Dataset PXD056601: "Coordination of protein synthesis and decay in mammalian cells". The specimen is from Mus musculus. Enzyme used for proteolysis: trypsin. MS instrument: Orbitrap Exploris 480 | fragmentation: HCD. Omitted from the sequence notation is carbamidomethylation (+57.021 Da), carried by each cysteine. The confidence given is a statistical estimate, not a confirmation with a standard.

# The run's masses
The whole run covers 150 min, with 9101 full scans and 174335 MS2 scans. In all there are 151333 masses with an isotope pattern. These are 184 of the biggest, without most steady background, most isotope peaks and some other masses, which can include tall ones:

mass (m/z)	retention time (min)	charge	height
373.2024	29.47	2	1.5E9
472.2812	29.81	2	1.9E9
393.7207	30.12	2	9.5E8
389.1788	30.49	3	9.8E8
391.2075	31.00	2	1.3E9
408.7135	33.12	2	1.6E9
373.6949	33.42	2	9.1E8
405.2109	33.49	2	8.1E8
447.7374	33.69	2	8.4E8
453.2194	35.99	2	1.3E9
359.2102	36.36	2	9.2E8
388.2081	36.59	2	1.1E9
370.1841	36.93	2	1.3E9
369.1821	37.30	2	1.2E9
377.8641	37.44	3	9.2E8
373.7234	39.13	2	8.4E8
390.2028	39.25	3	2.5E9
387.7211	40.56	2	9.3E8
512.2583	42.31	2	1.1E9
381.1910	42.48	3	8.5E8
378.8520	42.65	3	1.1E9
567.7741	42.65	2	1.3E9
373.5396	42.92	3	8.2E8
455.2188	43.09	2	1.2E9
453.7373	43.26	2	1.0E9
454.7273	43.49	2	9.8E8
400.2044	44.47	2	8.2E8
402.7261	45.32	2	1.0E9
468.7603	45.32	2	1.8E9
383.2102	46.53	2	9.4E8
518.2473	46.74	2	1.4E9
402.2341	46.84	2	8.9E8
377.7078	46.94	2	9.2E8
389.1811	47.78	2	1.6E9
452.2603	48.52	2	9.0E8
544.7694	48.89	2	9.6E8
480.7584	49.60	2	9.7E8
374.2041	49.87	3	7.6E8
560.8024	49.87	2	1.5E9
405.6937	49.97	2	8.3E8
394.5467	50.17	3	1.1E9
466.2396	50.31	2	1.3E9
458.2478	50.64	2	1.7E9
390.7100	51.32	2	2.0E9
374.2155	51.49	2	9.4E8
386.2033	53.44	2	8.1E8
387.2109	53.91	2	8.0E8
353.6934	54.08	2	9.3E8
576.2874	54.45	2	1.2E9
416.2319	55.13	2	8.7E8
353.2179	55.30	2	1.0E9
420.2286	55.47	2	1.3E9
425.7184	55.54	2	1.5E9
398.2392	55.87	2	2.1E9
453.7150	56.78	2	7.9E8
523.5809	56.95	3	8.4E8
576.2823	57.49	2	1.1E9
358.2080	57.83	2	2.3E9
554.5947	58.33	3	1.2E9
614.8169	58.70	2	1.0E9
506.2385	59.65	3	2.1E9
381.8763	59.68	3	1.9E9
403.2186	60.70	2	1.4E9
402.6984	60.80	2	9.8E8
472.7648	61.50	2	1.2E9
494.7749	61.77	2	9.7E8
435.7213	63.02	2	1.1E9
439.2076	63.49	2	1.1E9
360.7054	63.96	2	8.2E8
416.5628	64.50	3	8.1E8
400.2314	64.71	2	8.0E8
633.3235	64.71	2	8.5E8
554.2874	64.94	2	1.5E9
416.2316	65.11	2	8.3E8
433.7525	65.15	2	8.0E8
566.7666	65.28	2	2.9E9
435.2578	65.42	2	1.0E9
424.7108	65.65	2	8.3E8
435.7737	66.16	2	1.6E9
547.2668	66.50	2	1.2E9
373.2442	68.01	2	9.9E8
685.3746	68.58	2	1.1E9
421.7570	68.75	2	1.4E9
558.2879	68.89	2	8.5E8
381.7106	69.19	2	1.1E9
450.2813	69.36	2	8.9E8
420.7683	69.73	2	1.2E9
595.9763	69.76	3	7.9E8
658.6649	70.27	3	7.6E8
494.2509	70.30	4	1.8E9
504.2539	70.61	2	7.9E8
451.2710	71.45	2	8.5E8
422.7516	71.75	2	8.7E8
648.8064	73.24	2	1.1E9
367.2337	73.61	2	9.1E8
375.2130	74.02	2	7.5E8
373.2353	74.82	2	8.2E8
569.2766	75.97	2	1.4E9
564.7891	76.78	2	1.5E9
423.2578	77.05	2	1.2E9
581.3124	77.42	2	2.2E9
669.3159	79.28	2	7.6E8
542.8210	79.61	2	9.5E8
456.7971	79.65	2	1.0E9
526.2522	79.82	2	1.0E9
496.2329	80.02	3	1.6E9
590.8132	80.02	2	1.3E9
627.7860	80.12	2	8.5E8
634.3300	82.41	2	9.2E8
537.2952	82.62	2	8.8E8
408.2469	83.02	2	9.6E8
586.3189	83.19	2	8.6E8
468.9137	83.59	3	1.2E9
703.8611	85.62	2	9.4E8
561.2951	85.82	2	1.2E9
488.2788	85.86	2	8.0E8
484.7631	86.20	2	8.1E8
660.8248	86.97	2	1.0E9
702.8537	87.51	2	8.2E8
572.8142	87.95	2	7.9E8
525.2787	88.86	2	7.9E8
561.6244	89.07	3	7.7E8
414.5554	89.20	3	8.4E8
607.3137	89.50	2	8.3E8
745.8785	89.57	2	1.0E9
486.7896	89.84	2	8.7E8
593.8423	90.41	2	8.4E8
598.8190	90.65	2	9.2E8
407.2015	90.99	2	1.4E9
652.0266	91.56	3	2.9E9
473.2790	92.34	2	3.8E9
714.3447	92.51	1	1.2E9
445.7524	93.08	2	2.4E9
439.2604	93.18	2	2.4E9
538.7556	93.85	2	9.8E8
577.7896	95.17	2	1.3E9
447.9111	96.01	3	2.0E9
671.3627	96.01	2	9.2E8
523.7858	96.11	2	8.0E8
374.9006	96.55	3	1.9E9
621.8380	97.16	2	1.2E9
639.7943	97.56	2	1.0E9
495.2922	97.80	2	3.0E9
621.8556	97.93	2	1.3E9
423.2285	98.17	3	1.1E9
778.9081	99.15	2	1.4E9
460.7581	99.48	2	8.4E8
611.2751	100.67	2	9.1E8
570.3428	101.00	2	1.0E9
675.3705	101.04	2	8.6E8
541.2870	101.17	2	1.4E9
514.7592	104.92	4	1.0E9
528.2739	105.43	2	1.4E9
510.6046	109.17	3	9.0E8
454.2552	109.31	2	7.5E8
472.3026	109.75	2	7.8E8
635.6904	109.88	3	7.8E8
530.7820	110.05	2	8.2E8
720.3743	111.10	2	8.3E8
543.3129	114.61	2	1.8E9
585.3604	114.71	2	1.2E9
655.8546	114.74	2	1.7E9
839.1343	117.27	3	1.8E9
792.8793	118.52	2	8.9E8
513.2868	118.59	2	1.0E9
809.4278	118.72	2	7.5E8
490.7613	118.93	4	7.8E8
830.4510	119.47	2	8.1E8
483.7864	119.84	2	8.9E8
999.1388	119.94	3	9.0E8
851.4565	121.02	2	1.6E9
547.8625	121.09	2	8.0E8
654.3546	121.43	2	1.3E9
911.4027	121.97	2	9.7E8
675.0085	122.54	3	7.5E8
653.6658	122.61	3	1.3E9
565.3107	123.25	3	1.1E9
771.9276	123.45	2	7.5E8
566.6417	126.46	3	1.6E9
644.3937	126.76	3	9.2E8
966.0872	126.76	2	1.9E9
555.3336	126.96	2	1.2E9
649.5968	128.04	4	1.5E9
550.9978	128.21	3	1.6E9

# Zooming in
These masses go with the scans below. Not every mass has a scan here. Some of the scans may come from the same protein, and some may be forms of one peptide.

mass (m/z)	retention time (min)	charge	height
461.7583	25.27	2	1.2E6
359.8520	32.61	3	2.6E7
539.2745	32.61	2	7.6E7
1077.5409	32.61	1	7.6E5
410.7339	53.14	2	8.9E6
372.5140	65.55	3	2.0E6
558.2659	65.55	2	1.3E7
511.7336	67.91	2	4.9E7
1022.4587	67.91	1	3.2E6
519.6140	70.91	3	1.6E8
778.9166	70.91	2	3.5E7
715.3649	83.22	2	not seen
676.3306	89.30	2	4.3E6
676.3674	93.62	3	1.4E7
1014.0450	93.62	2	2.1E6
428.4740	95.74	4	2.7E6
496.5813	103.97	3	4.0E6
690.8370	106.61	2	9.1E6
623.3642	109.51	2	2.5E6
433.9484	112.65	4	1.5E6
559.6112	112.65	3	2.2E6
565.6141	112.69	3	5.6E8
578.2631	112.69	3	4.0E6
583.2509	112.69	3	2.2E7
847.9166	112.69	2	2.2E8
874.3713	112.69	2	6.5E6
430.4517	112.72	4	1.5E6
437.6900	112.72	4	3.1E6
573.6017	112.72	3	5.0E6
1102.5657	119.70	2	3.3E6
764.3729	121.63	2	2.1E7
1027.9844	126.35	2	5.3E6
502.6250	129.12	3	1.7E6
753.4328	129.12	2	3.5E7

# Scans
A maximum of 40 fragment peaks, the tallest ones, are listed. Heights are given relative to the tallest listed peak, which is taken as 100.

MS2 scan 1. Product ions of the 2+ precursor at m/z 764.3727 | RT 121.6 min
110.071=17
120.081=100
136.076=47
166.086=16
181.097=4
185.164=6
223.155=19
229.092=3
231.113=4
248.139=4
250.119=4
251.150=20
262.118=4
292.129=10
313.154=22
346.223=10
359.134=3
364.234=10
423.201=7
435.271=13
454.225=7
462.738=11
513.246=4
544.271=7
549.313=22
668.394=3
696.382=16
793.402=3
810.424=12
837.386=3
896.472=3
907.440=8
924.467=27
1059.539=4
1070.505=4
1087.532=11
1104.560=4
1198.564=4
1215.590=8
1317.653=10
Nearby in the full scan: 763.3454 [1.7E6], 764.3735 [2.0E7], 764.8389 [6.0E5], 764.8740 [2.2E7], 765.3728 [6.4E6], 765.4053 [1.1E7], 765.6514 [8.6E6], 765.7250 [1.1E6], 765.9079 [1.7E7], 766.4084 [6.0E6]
Peaks accounted for: immonium F = 120.081; immonium Y = 136.076; b8 = 924.467; y2 = 313.154; b5 = 549.313; b2 = 251.150; a2 = 223.155; immonium H = 110.071; y1 = 166.086; b6 = 696.382; b4 = 435.271; b7 = 810.424; b9 = 1087.532; b8²⁺ = 462.738; b3 = 364.234; b3-H2O = 346.223; YQ internal = 292.129; b10 = 1215.590; b8-NH3 = 907.440; b9²⁺ = 544.271; b8-NH3²⁺ = 454.225; y3-H2O = 423.201; a9 = 1059.539; b9-NH3 = 1070.505; NF internal = 262.118; b10-NH3 = 1198.564; NN internal = 229.092; a8 = 896.472; b7-NH3 = 793.402
Possible identities:
* HILANFNNYQFF (confidence 99%)
From: Translationally-controlled tumor protein (Tpt1, P63028)

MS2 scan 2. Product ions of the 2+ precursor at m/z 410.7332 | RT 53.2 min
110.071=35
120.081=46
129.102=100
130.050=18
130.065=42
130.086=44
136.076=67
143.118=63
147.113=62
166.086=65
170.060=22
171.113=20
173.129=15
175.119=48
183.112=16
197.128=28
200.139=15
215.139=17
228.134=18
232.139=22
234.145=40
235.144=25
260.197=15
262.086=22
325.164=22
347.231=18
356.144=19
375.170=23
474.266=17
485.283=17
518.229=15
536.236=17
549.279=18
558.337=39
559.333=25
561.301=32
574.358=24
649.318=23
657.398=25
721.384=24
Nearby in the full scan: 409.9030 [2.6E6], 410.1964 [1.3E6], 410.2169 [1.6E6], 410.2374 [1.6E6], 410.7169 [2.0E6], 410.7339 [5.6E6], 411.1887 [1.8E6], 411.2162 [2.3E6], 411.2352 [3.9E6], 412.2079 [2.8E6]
Peaks accounted for: y1-H2O = 129.102; y1 = 147.113; y1-NH3 = 130.086; y2 = 234.145; y5 = 574.358; y6 = 721.384; y3 = 347.231; b2-CH4SO = 183.112
Possible identities:
* VM[Oxidation]NLISK (confidence 99%)
From: Hsc70-interacting protein (St13, Q99L47)

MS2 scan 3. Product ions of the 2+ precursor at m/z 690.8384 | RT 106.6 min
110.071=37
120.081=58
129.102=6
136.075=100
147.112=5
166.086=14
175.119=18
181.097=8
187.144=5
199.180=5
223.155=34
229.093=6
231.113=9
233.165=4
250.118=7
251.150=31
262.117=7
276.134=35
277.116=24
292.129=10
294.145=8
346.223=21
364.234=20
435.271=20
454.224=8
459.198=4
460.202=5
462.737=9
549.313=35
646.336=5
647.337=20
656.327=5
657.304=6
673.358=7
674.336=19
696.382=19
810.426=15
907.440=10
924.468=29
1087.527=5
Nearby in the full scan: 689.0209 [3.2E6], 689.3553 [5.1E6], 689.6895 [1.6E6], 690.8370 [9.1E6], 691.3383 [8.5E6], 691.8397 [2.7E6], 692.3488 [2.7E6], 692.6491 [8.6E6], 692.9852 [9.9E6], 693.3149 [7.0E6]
Compared with scan 1, this peptide measures about 147.07 Da lighter. Shared peaks include that scan's b4, b5, b6, b7, b8, b8²⁺, b9 and y1.
Peaks accounted for: immonium Y = 136.075; immonium F = 120.081; immonium H = 110.071; y2-H2O = 276.134; b5 = 549.313; a2 = 223.155; b2 = 251.150; b8 = 924.468; y2-NH3 = 277.116; b3-H2O = 346.223; b4 = 435.271; b3 = 364.234; b6 = 696.382; b7 = 810.426; y1 = 166.086; b8-NH3 = 907.440; YQ internal = 292.129; b8²⁺ = 462.737; b8-NH3²⁺ = 454.224; y2 = 294.145; NF internal = 262.117; NN internal = 229.093; b9 = 1087.527
Possible identities:
* HILANFNNYQF (confidence 99%)
From: Translationally-controlled tumor protein (Tpt1, P63028)

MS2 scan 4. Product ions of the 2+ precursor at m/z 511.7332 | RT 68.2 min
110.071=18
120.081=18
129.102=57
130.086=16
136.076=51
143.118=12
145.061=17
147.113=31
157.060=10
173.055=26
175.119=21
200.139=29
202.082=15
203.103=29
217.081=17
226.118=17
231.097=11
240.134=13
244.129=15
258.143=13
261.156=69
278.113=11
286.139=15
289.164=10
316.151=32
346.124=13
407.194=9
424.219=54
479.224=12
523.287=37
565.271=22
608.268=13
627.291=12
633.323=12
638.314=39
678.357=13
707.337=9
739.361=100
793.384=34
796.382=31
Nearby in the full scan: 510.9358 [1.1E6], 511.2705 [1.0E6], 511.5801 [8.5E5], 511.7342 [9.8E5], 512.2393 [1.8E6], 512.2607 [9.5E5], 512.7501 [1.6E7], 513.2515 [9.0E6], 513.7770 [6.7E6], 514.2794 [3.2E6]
Peaks accounted for: y3 = 261.156; y1-H2O = 129.102; y1 = 147.113; y1-NH3 = 130.086; y3-NH3 = 244.129; y6 = 608.268; y5 = 479.224; y7 = 707.337
Possible identities:
* EWVESMGGK (confidence 99%)
From: Hsc70-interacting protein (St13, Q99L47)

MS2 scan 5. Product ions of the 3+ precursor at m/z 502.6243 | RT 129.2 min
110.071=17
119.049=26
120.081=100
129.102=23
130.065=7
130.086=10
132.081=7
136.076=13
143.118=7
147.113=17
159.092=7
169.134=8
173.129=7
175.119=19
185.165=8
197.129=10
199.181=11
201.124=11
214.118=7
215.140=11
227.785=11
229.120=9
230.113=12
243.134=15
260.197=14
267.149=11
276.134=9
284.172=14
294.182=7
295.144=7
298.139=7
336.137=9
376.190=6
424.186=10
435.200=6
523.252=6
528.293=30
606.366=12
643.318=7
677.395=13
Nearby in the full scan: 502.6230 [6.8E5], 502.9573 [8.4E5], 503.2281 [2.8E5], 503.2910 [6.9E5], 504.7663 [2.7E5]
Peaks accounted for: immonium F = 120.081; y1-H2O = 129.102; y1 = 147.113; y6 = 677.395; y5 = 606.366; y3²⁺ = 197.129; y1-NH3 = 130.086; b3 = 336.137; y2 = 294.182; b4 = 435.200
Possible identities:
* MFGVPVVVAVNVFK (confidence 99%)
From: C-1-tetrahydrofolate synthase, cytoplasmic (Mthfd1, Q922D8)
Likely also present: FFEVILIDPFHK (3+, m/z 502.28): y2 = 284.172; b2 = 295.144; b3 = 424.186; b4 = 523.252; y4 = 528.293; y5 = 643.318

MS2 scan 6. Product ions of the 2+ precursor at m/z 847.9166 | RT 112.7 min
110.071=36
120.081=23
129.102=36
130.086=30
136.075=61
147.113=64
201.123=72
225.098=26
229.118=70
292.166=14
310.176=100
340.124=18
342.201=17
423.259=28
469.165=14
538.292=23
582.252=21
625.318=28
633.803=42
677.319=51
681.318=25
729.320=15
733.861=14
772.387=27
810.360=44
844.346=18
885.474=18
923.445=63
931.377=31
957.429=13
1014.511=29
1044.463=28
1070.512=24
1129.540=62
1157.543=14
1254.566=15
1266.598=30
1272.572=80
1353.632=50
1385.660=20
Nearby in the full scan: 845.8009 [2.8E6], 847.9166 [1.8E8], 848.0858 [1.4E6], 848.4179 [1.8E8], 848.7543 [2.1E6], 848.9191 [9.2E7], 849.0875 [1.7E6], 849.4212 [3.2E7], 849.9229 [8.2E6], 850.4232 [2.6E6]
Peaks accounted for: y2 = 310.176; b11 = 1272.572; a2 = 201.123; b2 = 229.118; y1 = 147.113; b8 = 923.445; y9 = 1129.540; immonium Y = 136.075; y11²⁺ = 677.319; y11 = 1353.632; b7 = 810.360; y10²⁺ = 633.803; immonium H = 110.071; y1-H2O = 129.102; y1-NH3 = 130.086; y10 = 1266.598; y8 = 1014.511; y3 = 423.259; y5 = 625.318; y6 = 772.387; SH internal = 225.098; b6 = 681.318; b9 = 1070.512; immonium F = 120.081; b12 = 1385.660; y7 = 885.474; SHD internal = 340.124; b3 = 342.201; b11-H2O = 1254.566; SHDE internal = 469.165; y12²⁺ = 733.861; y2-H2O = 292.166; b10 = 1157.543
Possible identities:
* DLISHDELFSDIYK (confidence 99%)
From: Translationally-controlled tumor protein (Tpt1, P63028)

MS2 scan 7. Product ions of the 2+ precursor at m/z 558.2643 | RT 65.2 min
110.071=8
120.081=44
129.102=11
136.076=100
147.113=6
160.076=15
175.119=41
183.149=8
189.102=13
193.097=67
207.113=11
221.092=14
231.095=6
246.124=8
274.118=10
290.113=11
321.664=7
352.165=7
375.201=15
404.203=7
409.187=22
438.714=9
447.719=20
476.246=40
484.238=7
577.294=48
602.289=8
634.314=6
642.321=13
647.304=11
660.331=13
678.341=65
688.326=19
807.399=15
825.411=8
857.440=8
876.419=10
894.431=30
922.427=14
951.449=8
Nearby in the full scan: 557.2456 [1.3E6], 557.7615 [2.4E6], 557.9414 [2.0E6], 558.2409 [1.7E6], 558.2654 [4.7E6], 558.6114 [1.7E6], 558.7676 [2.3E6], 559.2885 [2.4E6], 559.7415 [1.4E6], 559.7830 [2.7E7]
Peaks accounted for: immonium Y = 136.076; y1-H2O = 129.102; y5 = 647.304; y7 = 857.440; y4 = 484.238; y1 = 147.113; a2 = 231.095
Possible identities:
* EEPLYSSYK (confidence 99%)
From: Anoctamin-10 (Ano10, Q8BH79)

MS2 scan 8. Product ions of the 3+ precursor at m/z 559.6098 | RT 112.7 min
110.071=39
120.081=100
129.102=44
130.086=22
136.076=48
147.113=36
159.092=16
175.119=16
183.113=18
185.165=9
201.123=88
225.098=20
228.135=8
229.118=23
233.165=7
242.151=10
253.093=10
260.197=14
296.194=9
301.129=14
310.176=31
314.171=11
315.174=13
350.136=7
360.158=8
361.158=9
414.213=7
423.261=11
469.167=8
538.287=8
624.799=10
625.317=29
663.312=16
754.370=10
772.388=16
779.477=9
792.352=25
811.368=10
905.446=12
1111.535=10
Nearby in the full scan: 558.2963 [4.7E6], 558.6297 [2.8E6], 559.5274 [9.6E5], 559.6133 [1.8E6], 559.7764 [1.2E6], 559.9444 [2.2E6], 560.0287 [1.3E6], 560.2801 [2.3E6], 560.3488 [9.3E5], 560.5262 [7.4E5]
Compared with scan 6, this peptide measures about 18.01 Da lighter. Shared peaks include scan 6's b2, y1, y2, y3, y5 and y6. Moved by the same mass, divided by the ion's charge: scan 6's b6 to 663.312, b7 to 792.352, y9 to 1111.535, y10²⁺ to 624.799.
Peaks accounted for: immonium F = 120.081; a2 = 201.123; immonium Y = 136.076; y1-H2O = 129.102; immonium H = 110.071; y1 = 147.113; y2 = 310.176; y5 = 625.317; b7 = 792.352; b2 = 229.118; y1-NH3 = 130.086; SH internal = 225.098; b6 = 663.312; y6 = 772.388; y3 = 423.261; y6-H2O = 754.370; y10²⁺ = 624.799; y9 = 1111.535; y4 = 538.287; FSD internal = 350.136
Possible identities:
* DLISHD[Dehydrated]ELFSDIYK (confidence 80%)
* DLISHDE[Dehydrated]LFSDIYK (confidence 10%)
From: Translationally-controlled tumor protein (Tpt1, P63028)

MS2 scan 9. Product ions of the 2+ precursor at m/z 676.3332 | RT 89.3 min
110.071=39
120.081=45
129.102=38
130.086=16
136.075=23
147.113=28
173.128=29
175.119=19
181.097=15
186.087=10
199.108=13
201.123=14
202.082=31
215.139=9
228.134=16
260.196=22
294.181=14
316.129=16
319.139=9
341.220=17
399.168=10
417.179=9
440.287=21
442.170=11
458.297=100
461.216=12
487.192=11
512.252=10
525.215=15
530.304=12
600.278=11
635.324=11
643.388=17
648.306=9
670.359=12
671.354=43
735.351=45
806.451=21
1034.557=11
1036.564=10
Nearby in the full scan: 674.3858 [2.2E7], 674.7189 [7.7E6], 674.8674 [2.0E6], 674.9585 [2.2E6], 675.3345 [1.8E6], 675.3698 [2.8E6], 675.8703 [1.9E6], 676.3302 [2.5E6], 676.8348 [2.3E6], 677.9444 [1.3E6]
Peaks accounted for: immonium F = 120.081; y6 = 735.351; y6-CH4SO = 671.354; y1-H2O = 129.102; y1 = 147.113; y1-NH3 = 130.086; b3-NH3 = 316.129; y4 = 525.215; y2-NH3 = 201.123; y4-CH4SO = 461.216; b6-NH3 = 600.278; b5-NH3 = 487.192; b2 = 186.087; FGN internal = 319.139
Possible identities:
* QGFGNLPICM[Oxidation]AK (confidence 90%)
From: C-1-tetrahydrofolate synthase, cytoplasmic (Mthfd1, Q922D8) (or a close relative)

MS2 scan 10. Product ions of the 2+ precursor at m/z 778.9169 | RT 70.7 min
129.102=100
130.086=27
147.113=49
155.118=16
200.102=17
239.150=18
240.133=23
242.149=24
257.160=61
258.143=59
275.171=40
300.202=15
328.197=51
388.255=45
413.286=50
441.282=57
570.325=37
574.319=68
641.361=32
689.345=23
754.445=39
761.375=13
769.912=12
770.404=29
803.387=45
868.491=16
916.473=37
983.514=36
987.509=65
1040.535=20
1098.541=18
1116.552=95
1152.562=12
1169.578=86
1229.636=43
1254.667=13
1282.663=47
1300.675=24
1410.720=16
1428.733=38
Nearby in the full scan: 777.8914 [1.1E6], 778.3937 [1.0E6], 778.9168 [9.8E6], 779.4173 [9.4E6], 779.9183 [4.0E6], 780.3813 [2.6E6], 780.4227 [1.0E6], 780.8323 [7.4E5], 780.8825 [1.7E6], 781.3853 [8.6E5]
Peaks accounted for: y1-H2O = 129.102; y10 = 1116.552; b12 = 1169.578; y5 = 574.319; y9 = 987.509; b3 = 257.160; y2-NH3 = 258.143; b5 = 441.282; b4 = 328.197; a5 = 413.286; y1 = 147.113; b13 = 1282.663; y3 = 388.255; y7 = 803.387; y11 = 1229.636; y2 = 275.171; b8 = 754.445; y14 = 1428.733; b6 = 570.325; y8 = 916.473; b10 = 983.514; b7 = 641.361; p-NH3²⁺ = 770.404; y1-NH3 = 130.086; y12 = 1300.675; LQ internal = 242.149; b3-NH3 = 240.133; y6 = 689.345; b11 = 1040.535; y10-H2O = 1098.541; b3-H2O = 239.150; GAA internal = 200.102; b9 = 868.491; b14 = 1410.720; a4 = 300.202; a13 = 1254.667; p-H2O²⁺ = 769.912; b12-NH3 = 1152.562
Possible identities:
* KGAAIEALNDGELQK (confidence 99%)
From: Hsc70-interacting protein (St13, Q99L47)

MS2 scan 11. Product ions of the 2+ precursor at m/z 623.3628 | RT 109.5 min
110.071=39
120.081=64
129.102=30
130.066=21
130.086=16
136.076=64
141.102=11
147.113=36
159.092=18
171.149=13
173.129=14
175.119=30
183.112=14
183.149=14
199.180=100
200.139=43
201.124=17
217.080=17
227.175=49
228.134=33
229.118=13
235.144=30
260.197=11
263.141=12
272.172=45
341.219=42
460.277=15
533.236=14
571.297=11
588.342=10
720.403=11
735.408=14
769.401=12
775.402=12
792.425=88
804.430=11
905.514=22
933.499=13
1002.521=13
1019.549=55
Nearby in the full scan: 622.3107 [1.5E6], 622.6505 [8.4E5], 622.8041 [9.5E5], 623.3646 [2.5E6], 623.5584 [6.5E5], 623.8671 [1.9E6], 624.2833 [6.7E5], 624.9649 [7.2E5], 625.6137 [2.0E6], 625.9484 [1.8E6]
Peaks accounted for: a2 = 199.180; y7 = 792.425; immonium F = 120.081; y9 = 1019.549; b2 = 227.175; LN-CO internal = 200.139; b3 = 341.219; y1 = 147.113; LN internal = 228.134; y1-H2O = 129.102; y8 = 905.514; y1-NH3 = 130.086; y4 = 460.277; y6 = 735.408; y9-NH3 = 1002.521; y7-NH3 = 775.402; y2 = 260.197; y5 = 588.342
Possible identities:
* LLNIGFQEALK (confidence 99%)
From: Beta-1,4-galactosyltransferase 1 (B4galt1, P15535)

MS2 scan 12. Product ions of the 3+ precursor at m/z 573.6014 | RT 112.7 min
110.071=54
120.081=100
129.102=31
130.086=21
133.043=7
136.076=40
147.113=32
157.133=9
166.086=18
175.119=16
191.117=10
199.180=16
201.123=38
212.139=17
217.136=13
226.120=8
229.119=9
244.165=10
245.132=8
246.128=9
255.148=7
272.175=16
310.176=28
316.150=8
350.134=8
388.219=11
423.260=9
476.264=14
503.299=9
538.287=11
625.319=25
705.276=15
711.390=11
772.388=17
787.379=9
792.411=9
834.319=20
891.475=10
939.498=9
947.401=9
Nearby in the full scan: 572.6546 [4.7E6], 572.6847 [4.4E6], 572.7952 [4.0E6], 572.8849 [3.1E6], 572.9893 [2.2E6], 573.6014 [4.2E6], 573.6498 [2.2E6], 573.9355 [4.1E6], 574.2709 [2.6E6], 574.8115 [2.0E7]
Compared with scan 6, the neutral mass is about 23.96 Da heavier. The peaks in common include scan 6's b2, y1, y2, y3, y5 and y6. Moved by the same mass: that scan's b6 to 705.276, b7 to 834.319, b8 to 947.401.
Peaks accounted for: immonium F = 120.081; immonium H = 110.071; immonium Y = 136.076; a2 = 201.123; y1 = 147.113; y1-H2O = 129.102; y2 = 310.176; y5 = 625.319; y1-NH3 = 130.086; b7 = 834.319; y6 = 772.388; b6 = 705.276; y4 = 538.287; b2 = 229.119; y3 = 423.260; b8 = 947.401; SDI internal = 316.150; FSD internal = 350.134
Possible identities:
* DLISHDELFSDIYK with an aluminium ion in place of three protons (+23.958 Da); the site is not settled (confidence 90%)
From: Translationally-controlled tumor protein (Tpt1, P63028)

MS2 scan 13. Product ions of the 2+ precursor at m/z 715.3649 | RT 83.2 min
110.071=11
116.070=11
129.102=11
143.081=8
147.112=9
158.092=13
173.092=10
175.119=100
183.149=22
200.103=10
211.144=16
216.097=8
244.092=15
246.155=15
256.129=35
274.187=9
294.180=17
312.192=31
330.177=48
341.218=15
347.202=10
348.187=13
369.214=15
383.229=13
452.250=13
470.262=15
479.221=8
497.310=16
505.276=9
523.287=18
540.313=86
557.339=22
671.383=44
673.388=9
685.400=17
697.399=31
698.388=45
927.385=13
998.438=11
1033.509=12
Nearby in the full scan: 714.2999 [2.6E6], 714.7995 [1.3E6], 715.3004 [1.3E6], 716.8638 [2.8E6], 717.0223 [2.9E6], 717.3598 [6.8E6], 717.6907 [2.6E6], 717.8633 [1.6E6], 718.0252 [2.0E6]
Peaks accounted for: b3 = 312.192; a2 = 183.149; b3-H2O = 294.180; b2 = 211.144; a4 = 341.218; b4 = 369.214; b13 = 998.438; y1-H2O = 129.102; y1 = 147.112
Possible identities:
* PITGGSGGGEGAGLGGGK with an M+1 precursor (confidence 30%)

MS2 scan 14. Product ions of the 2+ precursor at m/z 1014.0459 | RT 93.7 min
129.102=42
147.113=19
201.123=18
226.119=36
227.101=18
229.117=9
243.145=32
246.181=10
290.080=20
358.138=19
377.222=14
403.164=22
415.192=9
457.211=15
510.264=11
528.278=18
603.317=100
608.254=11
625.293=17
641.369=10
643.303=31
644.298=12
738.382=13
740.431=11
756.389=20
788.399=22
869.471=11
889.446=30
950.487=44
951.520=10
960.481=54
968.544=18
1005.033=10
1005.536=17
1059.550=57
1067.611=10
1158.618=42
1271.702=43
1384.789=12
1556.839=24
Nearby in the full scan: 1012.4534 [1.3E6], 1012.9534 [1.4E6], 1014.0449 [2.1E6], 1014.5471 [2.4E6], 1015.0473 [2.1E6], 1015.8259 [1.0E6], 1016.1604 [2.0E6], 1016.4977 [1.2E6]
Peaks accounted for: y5 = 603.317; y10 = 1059.550; y9 = 960.481; y12 = 1271.702; y1-H2O = 129.102; y11 = 1158.618; QP internal = 226.119; NK internal = 243.145; b6 = 643.303; y8 = 889.446; y15 = 1556.839; y7 = 788.399; b7 = 756.389; y1 = 147.113; a2 = 201.123; PE internal = 227.101; b9 = 968.544; b5 = 528.278; p-NH3²⁺ = 1005.536; b6-H2O = 625.293; PEMV internal = 457.211; y3 = 377.222; b7-H2O = 738.382; y13 = 1384.789; b5-H2O = 510.264; b8 = 869.471; y2 = 246.181; b9-NH3 = 951.520; b10 = 1067.611; p-H2O²⁺ = 1005.033; b2 = 229.117; NKGD internal = 415.192
Possible identities:
* EVNKGDILVVATGQPEMVK (confidence 99%)
From: C-1-tetrahydrofolate synthase, cytoplasmic (Mthfd1, Q922D8)

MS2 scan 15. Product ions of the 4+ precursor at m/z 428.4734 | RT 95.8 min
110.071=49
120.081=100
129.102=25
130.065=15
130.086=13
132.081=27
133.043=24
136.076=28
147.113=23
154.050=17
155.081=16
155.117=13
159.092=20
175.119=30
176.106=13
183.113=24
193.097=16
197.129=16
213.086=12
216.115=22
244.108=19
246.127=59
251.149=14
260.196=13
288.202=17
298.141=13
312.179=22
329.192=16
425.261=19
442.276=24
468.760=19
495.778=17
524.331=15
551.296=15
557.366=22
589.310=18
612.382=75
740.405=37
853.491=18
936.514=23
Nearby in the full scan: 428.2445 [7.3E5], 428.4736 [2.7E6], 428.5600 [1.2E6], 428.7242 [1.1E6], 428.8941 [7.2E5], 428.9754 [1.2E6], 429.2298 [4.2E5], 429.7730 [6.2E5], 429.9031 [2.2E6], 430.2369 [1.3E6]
Peaks accounted for: immonium F = 120.081; a2 = 246.127; immonium H = 110.071; y6 = 740.405; y1 = 175.119; a1 = 133.043; y2 = 312.179; y3 = 425.261; y7 = 853.491; y8²⁺ = 495.778; y4 = 524.331; y9-NH3²⁺ = 551.296; HI internal = 251.149
Possible identities:
* CLFTAQHITDVLHR (confidence 99%)
From: Transcription termination factor 4, mitochondrial (Mterf4, Q8BVN4)

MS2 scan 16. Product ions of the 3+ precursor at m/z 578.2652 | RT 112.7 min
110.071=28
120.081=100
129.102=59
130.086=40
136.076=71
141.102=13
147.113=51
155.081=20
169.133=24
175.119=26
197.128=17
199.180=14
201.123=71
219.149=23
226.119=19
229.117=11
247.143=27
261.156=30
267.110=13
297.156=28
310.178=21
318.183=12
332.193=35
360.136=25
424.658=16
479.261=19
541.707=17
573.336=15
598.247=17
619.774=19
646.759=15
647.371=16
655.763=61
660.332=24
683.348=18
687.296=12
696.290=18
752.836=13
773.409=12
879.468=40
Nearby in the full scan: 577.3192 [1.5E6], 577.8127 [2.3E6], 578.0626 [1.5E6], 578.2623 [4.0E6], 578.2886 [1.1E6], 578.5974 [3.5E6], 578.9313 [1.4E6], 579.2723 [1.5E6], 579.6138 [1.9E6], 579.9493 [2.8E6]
Against scan 6, this peptide measures about 37.96 Da heavier. Shared peaks include scan 6's b2, y1 and y2. Moved by the same mass, divided by the ion's charge: that scan's y11²⁺ to 696.290, y12²⁺ to 752.836.
Peaks accounted for: immonium F = 120.081; immonium Y = 136.076; a2 = 201.123; b11²⁺ = 655.763; y1-H2O = 129.102; y1 = 147.113; y1-NH3 = 130.086; LF internal = 261.156; immonium H = 110.071; b6²⁺ = 360.136; y2 = 310.178; y11²⁺ = 696.290; b10²⁺ = 598.247; b7²⁺ = 424.658; b11-H2O²⁺ = 646.759; y12²⁺ = 752.836; y11-H2O²⁺ = 687.296; b2 = 229.117
Possible identities:
* DLISHDELFSDIYK + a potassium ion in place of a proton (+37.956 Da) (site open) (confidence 90%)
From: Translationally-controlled tumor protein (Tpt1, P63028)

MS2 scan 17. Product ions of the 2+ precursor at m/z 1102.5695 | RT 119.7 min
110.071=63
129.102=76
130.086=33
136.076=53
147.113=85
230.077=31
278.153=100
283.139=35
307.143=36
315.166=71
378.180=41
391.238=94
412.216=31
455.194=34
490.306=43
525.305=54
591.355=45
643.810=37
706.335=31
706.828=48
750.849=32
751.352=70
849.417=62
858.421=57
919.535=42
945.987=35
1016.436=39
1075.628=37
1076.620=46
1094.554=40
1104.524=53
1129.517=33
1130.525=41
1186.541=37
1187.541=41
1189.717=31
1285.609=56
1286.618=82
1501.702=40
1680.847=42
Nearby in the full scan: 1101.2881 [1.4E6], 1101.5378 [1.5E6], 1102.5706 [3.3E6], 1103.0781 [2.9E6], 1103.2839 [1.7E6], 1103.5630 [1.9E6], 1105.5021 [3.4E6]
Peaks accounted for: y2 = 278.153; y3 = 391.238; y1 = 147.113; b12 isotope = 1286.618; y1-H2O = 129.102; b3 = 315.166; b12 = 1285.609; b5 = 525.305; b14-NH3²⁺ = 706.828; y5 = 591.355; y4 = 490.306; y9 = 919.535; b10 isotope = 1130.525; b11 isotope = 1187.541; b9 = 1016.436; b11 = 1186.541; y11 = 1075.628; y1-NH3 = 130.086; b10 = 1129.517; b15²⁺ = 750.849; b4 = 412.216; b14-H2O²⁺ = 706.335
Possible identities:
* KGEPISCEDLGVSGALTVLMK (confidence 99%)
From: C-1-tetrahydrofolate synthase, cytoplasmic (Mthfd1, Q922D8)

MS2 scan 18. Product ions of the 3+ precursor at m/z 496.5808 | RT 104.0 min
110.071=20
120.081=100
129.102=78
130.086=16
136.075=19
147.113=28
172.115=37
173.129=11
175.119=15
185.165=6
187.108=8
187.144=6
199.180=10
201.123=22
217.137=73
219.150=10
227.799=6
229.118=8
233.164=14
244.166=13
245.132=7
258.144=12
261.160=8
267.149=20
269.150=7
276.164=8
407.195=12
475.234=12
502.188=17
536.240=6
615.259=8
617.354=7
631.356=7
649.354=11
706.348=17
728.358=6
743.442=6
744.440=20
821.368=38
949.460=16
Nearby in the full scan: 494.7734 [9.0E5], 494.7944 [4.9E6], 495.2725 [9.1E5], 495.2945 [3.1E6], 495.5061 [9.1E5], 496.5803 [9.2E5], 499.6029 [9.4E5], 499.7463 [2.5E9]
Peaks accounted for: immonium F = 120.081; y1-H2O = 129.102; a2 = 217.137; y7 = 821.368; y1 = 147.113; y6 = 706.348; y1-NH3 = 130.086; y8 = 949.460; IF-CO internal = 233.164; y8²⁺ = 475.234; y2-H2O = 258.144; y3 = 407.195; b5-H2O = 649.354; IF internal = 261.160; b2 = 245.132; y4 = 536.240
Possible identities:
* MIFFKDGLEMEK (confidence 99%)
From: Translationally-controlled tumor protein (Tpt1, P63028)

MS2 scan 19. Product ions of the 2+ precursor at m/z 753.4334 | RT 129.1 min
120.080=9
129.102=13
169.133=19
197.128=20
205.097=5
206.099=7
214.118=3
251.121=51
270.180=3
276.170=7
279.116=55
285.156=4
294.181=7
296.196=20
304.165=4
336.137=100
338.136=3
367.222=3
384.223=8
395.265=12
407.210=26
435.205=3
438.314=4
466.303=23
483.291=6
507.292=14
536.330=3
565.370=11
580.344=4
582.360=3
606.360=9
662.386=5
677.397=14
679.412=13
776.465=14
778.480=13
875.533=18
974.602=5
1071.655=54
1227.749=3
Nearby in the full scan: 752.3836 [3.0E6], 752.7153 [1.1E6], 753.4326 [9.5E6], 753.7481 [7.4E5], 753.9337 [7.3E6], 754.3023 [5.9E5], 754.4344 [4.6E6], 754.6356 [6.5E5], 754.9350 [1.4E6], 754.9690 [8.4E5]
The same neutral mass as scan 5, in a different charge state and at about the same time. The peaks in common include that scan's b3, b4, y2, y5 and y6.
Peaks accounted for: b3 = 336.137; b2 = 279.116; y10 = 1071.655; a2 = 251.121; a4 = 407.210; PVVVA internal = 466.303; VPV internal = 296.196; VP internal = 197.128; VP-CO internal = 169.133; y8 = 875.533; y7 = 776.465; y4 = 507.292; y6 = 677.397; y1-H2O = 129.102; VPVV internal = 395.265; PVVVAV internal = 565.370; y5 = 606.360; immonium F = 120.080; VAVN internal = 384.223; y2-H2O = 276.170; y2 = 294.181; FG internal = 205.097; y9 = 974.602; FGV internal = 304.165; AVN internal = 285.156; b4 = 435.205; y12 = 1227.749; VVA internal = 270.180; VN internal = 214.118; y10²⁺ = 536.330
Possible identities:
* MFGVPVVVAVNVFK (confidence 99%)
From: C-1-tetrahydrofolate synthase, cytoplasmic (Mthfd1, Q922D8)

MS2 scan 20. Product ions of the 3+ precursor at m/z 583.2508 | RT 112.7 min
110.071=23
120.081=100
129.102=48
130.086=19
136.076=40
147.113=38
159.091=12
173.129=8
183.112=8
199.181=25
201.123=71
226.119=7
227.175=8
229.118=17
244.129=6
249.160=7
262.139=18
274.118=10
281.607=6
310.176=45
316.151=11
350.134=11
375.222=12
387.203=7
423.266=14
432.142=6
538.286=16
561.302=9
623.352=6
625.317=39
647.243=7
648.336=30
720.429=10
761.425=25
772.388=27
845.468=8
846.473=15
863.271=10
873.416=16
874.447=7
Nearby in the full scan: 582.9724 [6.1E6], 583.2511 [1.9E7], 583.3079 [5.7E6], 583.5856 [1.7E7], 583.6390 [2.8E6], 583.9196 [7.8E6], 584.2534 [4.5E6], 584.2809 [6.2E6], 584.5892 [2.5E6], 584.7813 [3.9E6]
Compared with scan 6, the neutral mass is about 52.91 Da heavier. Recurring here: scan 6's b2, y1, y2, y3, y5 and y6. Moved by the same mass: scan 6's b7 to 863.271.
Peaks accounted for: immonium F = 120.081; a2 = 201.123; y1-H2O = 129.102; y2 = 310.176; immonium Y = 136.076; y5 = 625.317; y1 = 147.113; y6 = 772.388; LI-CO internal = 199.181; immonium H = 110.071; y1-NH3 = 130.086; b2 = 229.118; y4 = 538.286; y3 = 423.266; SDI internal = 316.151; FSD internal = 350.134; b7 = 863.271; LI internal = 227.175; b7²⁺ = 432.142
Possible identities:
* DLISHDELFSDIYK plus an iron(III) ion in place of three protons (+52.911 Da), site not determined (confidence 90%)
From: Translationally-controlled tumor protein (Tpt1, P63028)

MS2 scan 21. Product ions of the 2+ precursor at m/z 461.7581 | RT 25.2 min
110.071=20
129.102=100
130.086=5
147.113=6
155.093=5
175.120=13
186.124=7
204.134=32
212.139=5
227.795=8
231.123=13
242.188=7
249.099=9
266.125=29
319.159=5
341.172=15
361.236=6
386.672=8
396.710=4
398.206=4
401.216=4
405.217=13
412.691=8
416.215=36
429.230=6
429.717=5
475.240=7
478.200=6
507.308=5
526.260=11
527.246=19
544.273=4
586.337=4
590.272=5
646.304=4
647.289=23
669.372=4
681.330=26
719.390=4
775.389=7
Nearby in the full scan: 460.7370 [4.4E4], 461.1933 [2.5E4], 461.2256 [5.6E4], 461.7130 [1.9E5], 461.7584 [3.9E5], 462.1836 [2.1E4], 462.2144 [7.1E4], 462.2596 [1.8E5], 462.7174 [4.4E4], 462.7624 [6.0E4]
Peaks accounted for: y1-H2O = 129.102; y4 = 416.215; y2 = 204.134; HQ internal = 266.125; y6 = 681.330; immonium H = 110.071; y5-NH3 = 527.246; y6²⁺ = 341.172; y7²⁺ = 405.217; y5-H2O = 526.260; b2 = 242.188; y2-H2O = 186.124; y1 = 147.113; b3-H2O = 361.236; y1-NH3 = 130.086; b4 = 507.308; y3 = 319.159; y7-NH3²⁺ = 396.710; b5-H2O = 586.337; y5 = 544.273; b6 = 719.390; y4-H2O = 398.206
Possible identities:
* LKHQPDGK (confidence 99%)
From: C-1-tetrahydrofolate synthase, cytoplasmic (Mthfd1, Q922D8)
Likely also present: M[Oxidation]KGDYHR (2+, m/z 461.71): y1 = 175.120; y3 = 475.240; y4 = 590.272; y5 = 647.289; y6 = 775.389

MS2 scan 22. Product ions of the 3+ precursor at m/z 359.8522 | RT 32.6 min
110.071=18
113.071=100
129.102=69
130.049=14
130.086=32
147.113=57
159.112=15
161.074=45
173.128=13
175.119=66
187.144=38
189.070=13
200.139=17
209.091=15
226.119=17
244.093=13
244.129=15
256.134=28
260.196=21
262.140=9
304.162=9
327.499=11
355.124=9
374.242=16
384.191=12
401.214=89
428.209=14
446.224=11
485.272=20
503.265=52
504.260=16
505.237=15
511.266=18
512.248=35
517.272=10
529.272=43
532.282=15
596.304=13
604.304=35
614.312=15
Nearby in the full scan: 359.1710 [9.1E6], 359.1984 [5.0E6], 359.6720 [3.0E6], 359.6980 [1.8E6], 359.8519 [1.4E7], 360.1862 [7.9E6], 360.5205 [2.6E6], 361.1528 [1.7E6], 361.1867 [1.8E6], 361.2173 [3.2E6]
Peaks accounted for: y1-H2O = 129.102; y1 = 147.113; y1-NH3 = 130.086; y2 = 260.196; y4-H2O = 485.272; b2-H2O = 226.119; y3 = 374.242; y5-H2O = 614.312; b2 = 244.129; b4-H2O = 428.209; b4 = 446.224
Possible identities:
* DKTTEENIK (confidence 99%)
From: Hsc70-interacting protein (St13, Q99L47)

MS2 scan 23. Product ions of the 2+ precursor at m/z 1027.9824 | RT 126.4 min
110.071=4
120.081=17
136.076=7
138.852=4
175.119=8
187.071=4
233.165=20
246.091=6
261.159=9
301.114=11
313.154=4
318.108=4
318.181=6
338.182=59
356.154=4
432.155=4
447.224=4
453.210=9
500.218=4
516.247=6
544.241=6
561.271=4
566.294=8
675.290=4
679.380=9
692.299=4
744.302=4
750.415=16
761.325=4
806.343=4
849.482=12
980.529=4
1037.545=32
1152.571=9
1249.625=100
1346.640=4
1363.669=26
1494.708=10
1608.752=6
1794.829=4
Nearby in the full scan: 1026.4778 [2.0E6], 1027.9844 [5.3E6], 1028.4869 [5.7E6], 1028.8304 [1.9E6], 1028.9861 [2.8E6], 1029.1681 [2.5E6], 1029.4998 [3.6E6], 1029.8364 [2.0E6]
Peaks accounted for: y11 = 1249.625; y2 = 338.182; y9 = 1037.545; y12 = 1363.669; a2 = 233.165; immonium F = 120.081; y6 = 750.415; y7 = 849.482; GEN internal = 301.114; y13 = 1494.708; y5 = 679.380; y10 = 1152.571; y3 = 453.210; b2 = 261.159; y1 = 175.119; y4 = 566.294; immonium Y = 136.076; b5-NH3 = 544.241; NM internal = 246.091; b3 = 318.181; y14 = 1608.752; PDGMV internal = 500.218; GE internal = 187.071; GENM internal = 432.155; y16 = 1794.829; y8 = 980.529; b5 = 561.271; y12-NH3 = 1346.640; b4 = 447.224; b7 = 806.343
Possible identities:
* FIGENMNPDGMVALLDYR (confidence 99%)
From: Translationally-controlled tumor protein (Tpt1, P63028)

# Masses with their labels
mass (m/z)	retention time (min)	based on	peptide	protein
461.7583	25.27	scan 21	LKHQPDGK	Mthfd1
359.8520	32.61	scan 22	DKTTEENIK	St13
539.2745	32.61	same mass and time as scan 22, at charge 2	DKTTEENIK	St13
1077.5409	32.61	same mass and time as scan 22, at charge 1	DKTTEENIK	St13
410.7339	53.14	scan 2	VM[Oxidation]NLISK	St13
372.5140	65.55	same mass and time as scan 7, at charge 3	EEPLYSSYK	Ano10
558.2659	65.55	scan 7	EEPLYSSYK	Ano10
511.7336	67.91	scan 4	EWVESMGGK	St13
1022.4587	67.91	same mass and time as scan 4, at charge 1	EWVESMGGK	St13
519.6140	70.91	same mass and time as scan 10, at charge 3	KGAAIEALNDGELQK	St13
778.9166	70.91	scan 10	KGAAIEALNDGELQK	St13
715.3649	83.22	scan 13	PITGGSGGGEGAGLGGGK with an M+1 precursor (only a guess)	-
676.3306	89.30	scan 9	QGFGNLPICM[Oxidation]AK	Mthfd1 (or a close relative)
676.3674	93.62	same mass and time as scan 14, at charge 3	EVNKGDILVVATGQPEMVK	Mthfd1
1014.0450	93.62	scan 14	EVNKGDILVVATGQPEMVK	Mthfd1
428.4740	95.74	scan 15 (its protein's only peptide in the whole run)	CLFTAQHITDVLHR	Mterf4 (rests on one peptide)
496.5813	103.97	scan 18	MIFFKDGLEMEK	Tpt1
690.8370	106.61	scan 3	HILANFNNYQF	Tpt1
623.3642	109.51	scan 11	LLNIGFQEALK	B4galt1
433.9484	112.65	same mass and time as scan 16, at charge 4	DLISHDELFSDIYK with a potassium ion in place of a proton (+37.956 Da) (unlocalised)	Tpt1
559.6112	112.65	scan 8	DLISHD[Dehydrated]ELFSDIYK (site uncertain)	Tpt1
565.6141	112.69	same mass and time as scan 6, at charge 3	DLISHDELFSDIYK	Tpt1
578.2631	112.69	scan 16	DLISHDELFSDIYK and a potassium ion in place of a proton (+37.956 Da), position not fixed by the fragments	Tpt1
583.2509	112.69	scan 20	DLISHDELFSDIYK plus an iron(III) ion in place of three protons (+52.911 Da), site not determined	Tpt1
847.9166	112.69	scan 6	DLISHDELFSDIYK	Tpt1
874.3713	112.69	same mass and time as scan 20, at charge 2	DLISHDELFSDIYK plus an iron(III) ion in place of three protons (+52.911 Da), site not determined	Tpt1
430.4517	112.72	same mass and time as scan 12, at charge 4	DLISHDELFSDIYK + an aluminium ion in place of three protons (+23.958 Da) (site open)	Tpt1
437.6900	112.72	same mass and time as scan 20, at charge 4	DLISHDELFSDIYK with an iron(III) ion in place of three protons (+52.911 Da); the site is not settled	Tpt1
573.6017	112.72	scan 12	DLISHDELFSDIYK plus an aluminium ion in place of three protons (+23.958 Da), site not determined	Tpt1
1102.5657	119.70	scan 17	KGEPISCEDLGVSGALTVLMK	Mthfd1
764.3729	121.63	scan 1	HILANFNNYQFF	Tpt1
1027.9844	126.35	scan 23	FIGENMNPDGMVALLDYR	Tpt1
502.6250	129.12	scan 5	MFGVPVVVAVNVFK	Mthfd1
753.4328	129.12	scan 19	MFGVPVVVAVNVFK	Mthfd1

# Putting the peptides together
- Scans 1, 3, 6, 8, 12, 16, 18, 20 and 23: 5 peptides of Translationally-controlled tumor protein (Tpt1, P63028). These scans cover residues 6-19, 124-152 and 160-171 of its 172 residues.
- Scans 2, 4, 10 and 22: 4 peptides of Hsc70-interacting protein (St13, Q99L47). These scans cover residues 33-41, 61-69, 117-131 and 356-362 of its 371 residues.
- Scans 5, 9, 14, 17, 19 and 21: 5 peptides of C-1-tetrahydrofolate synthase, cytoplasmic (Mthfd1, Q922D8). These scans cover residues 205-223, 363-370, 596-616, 747-760 and 855-866 of its 935 residues. 1 of the peptides could also come from a close relative.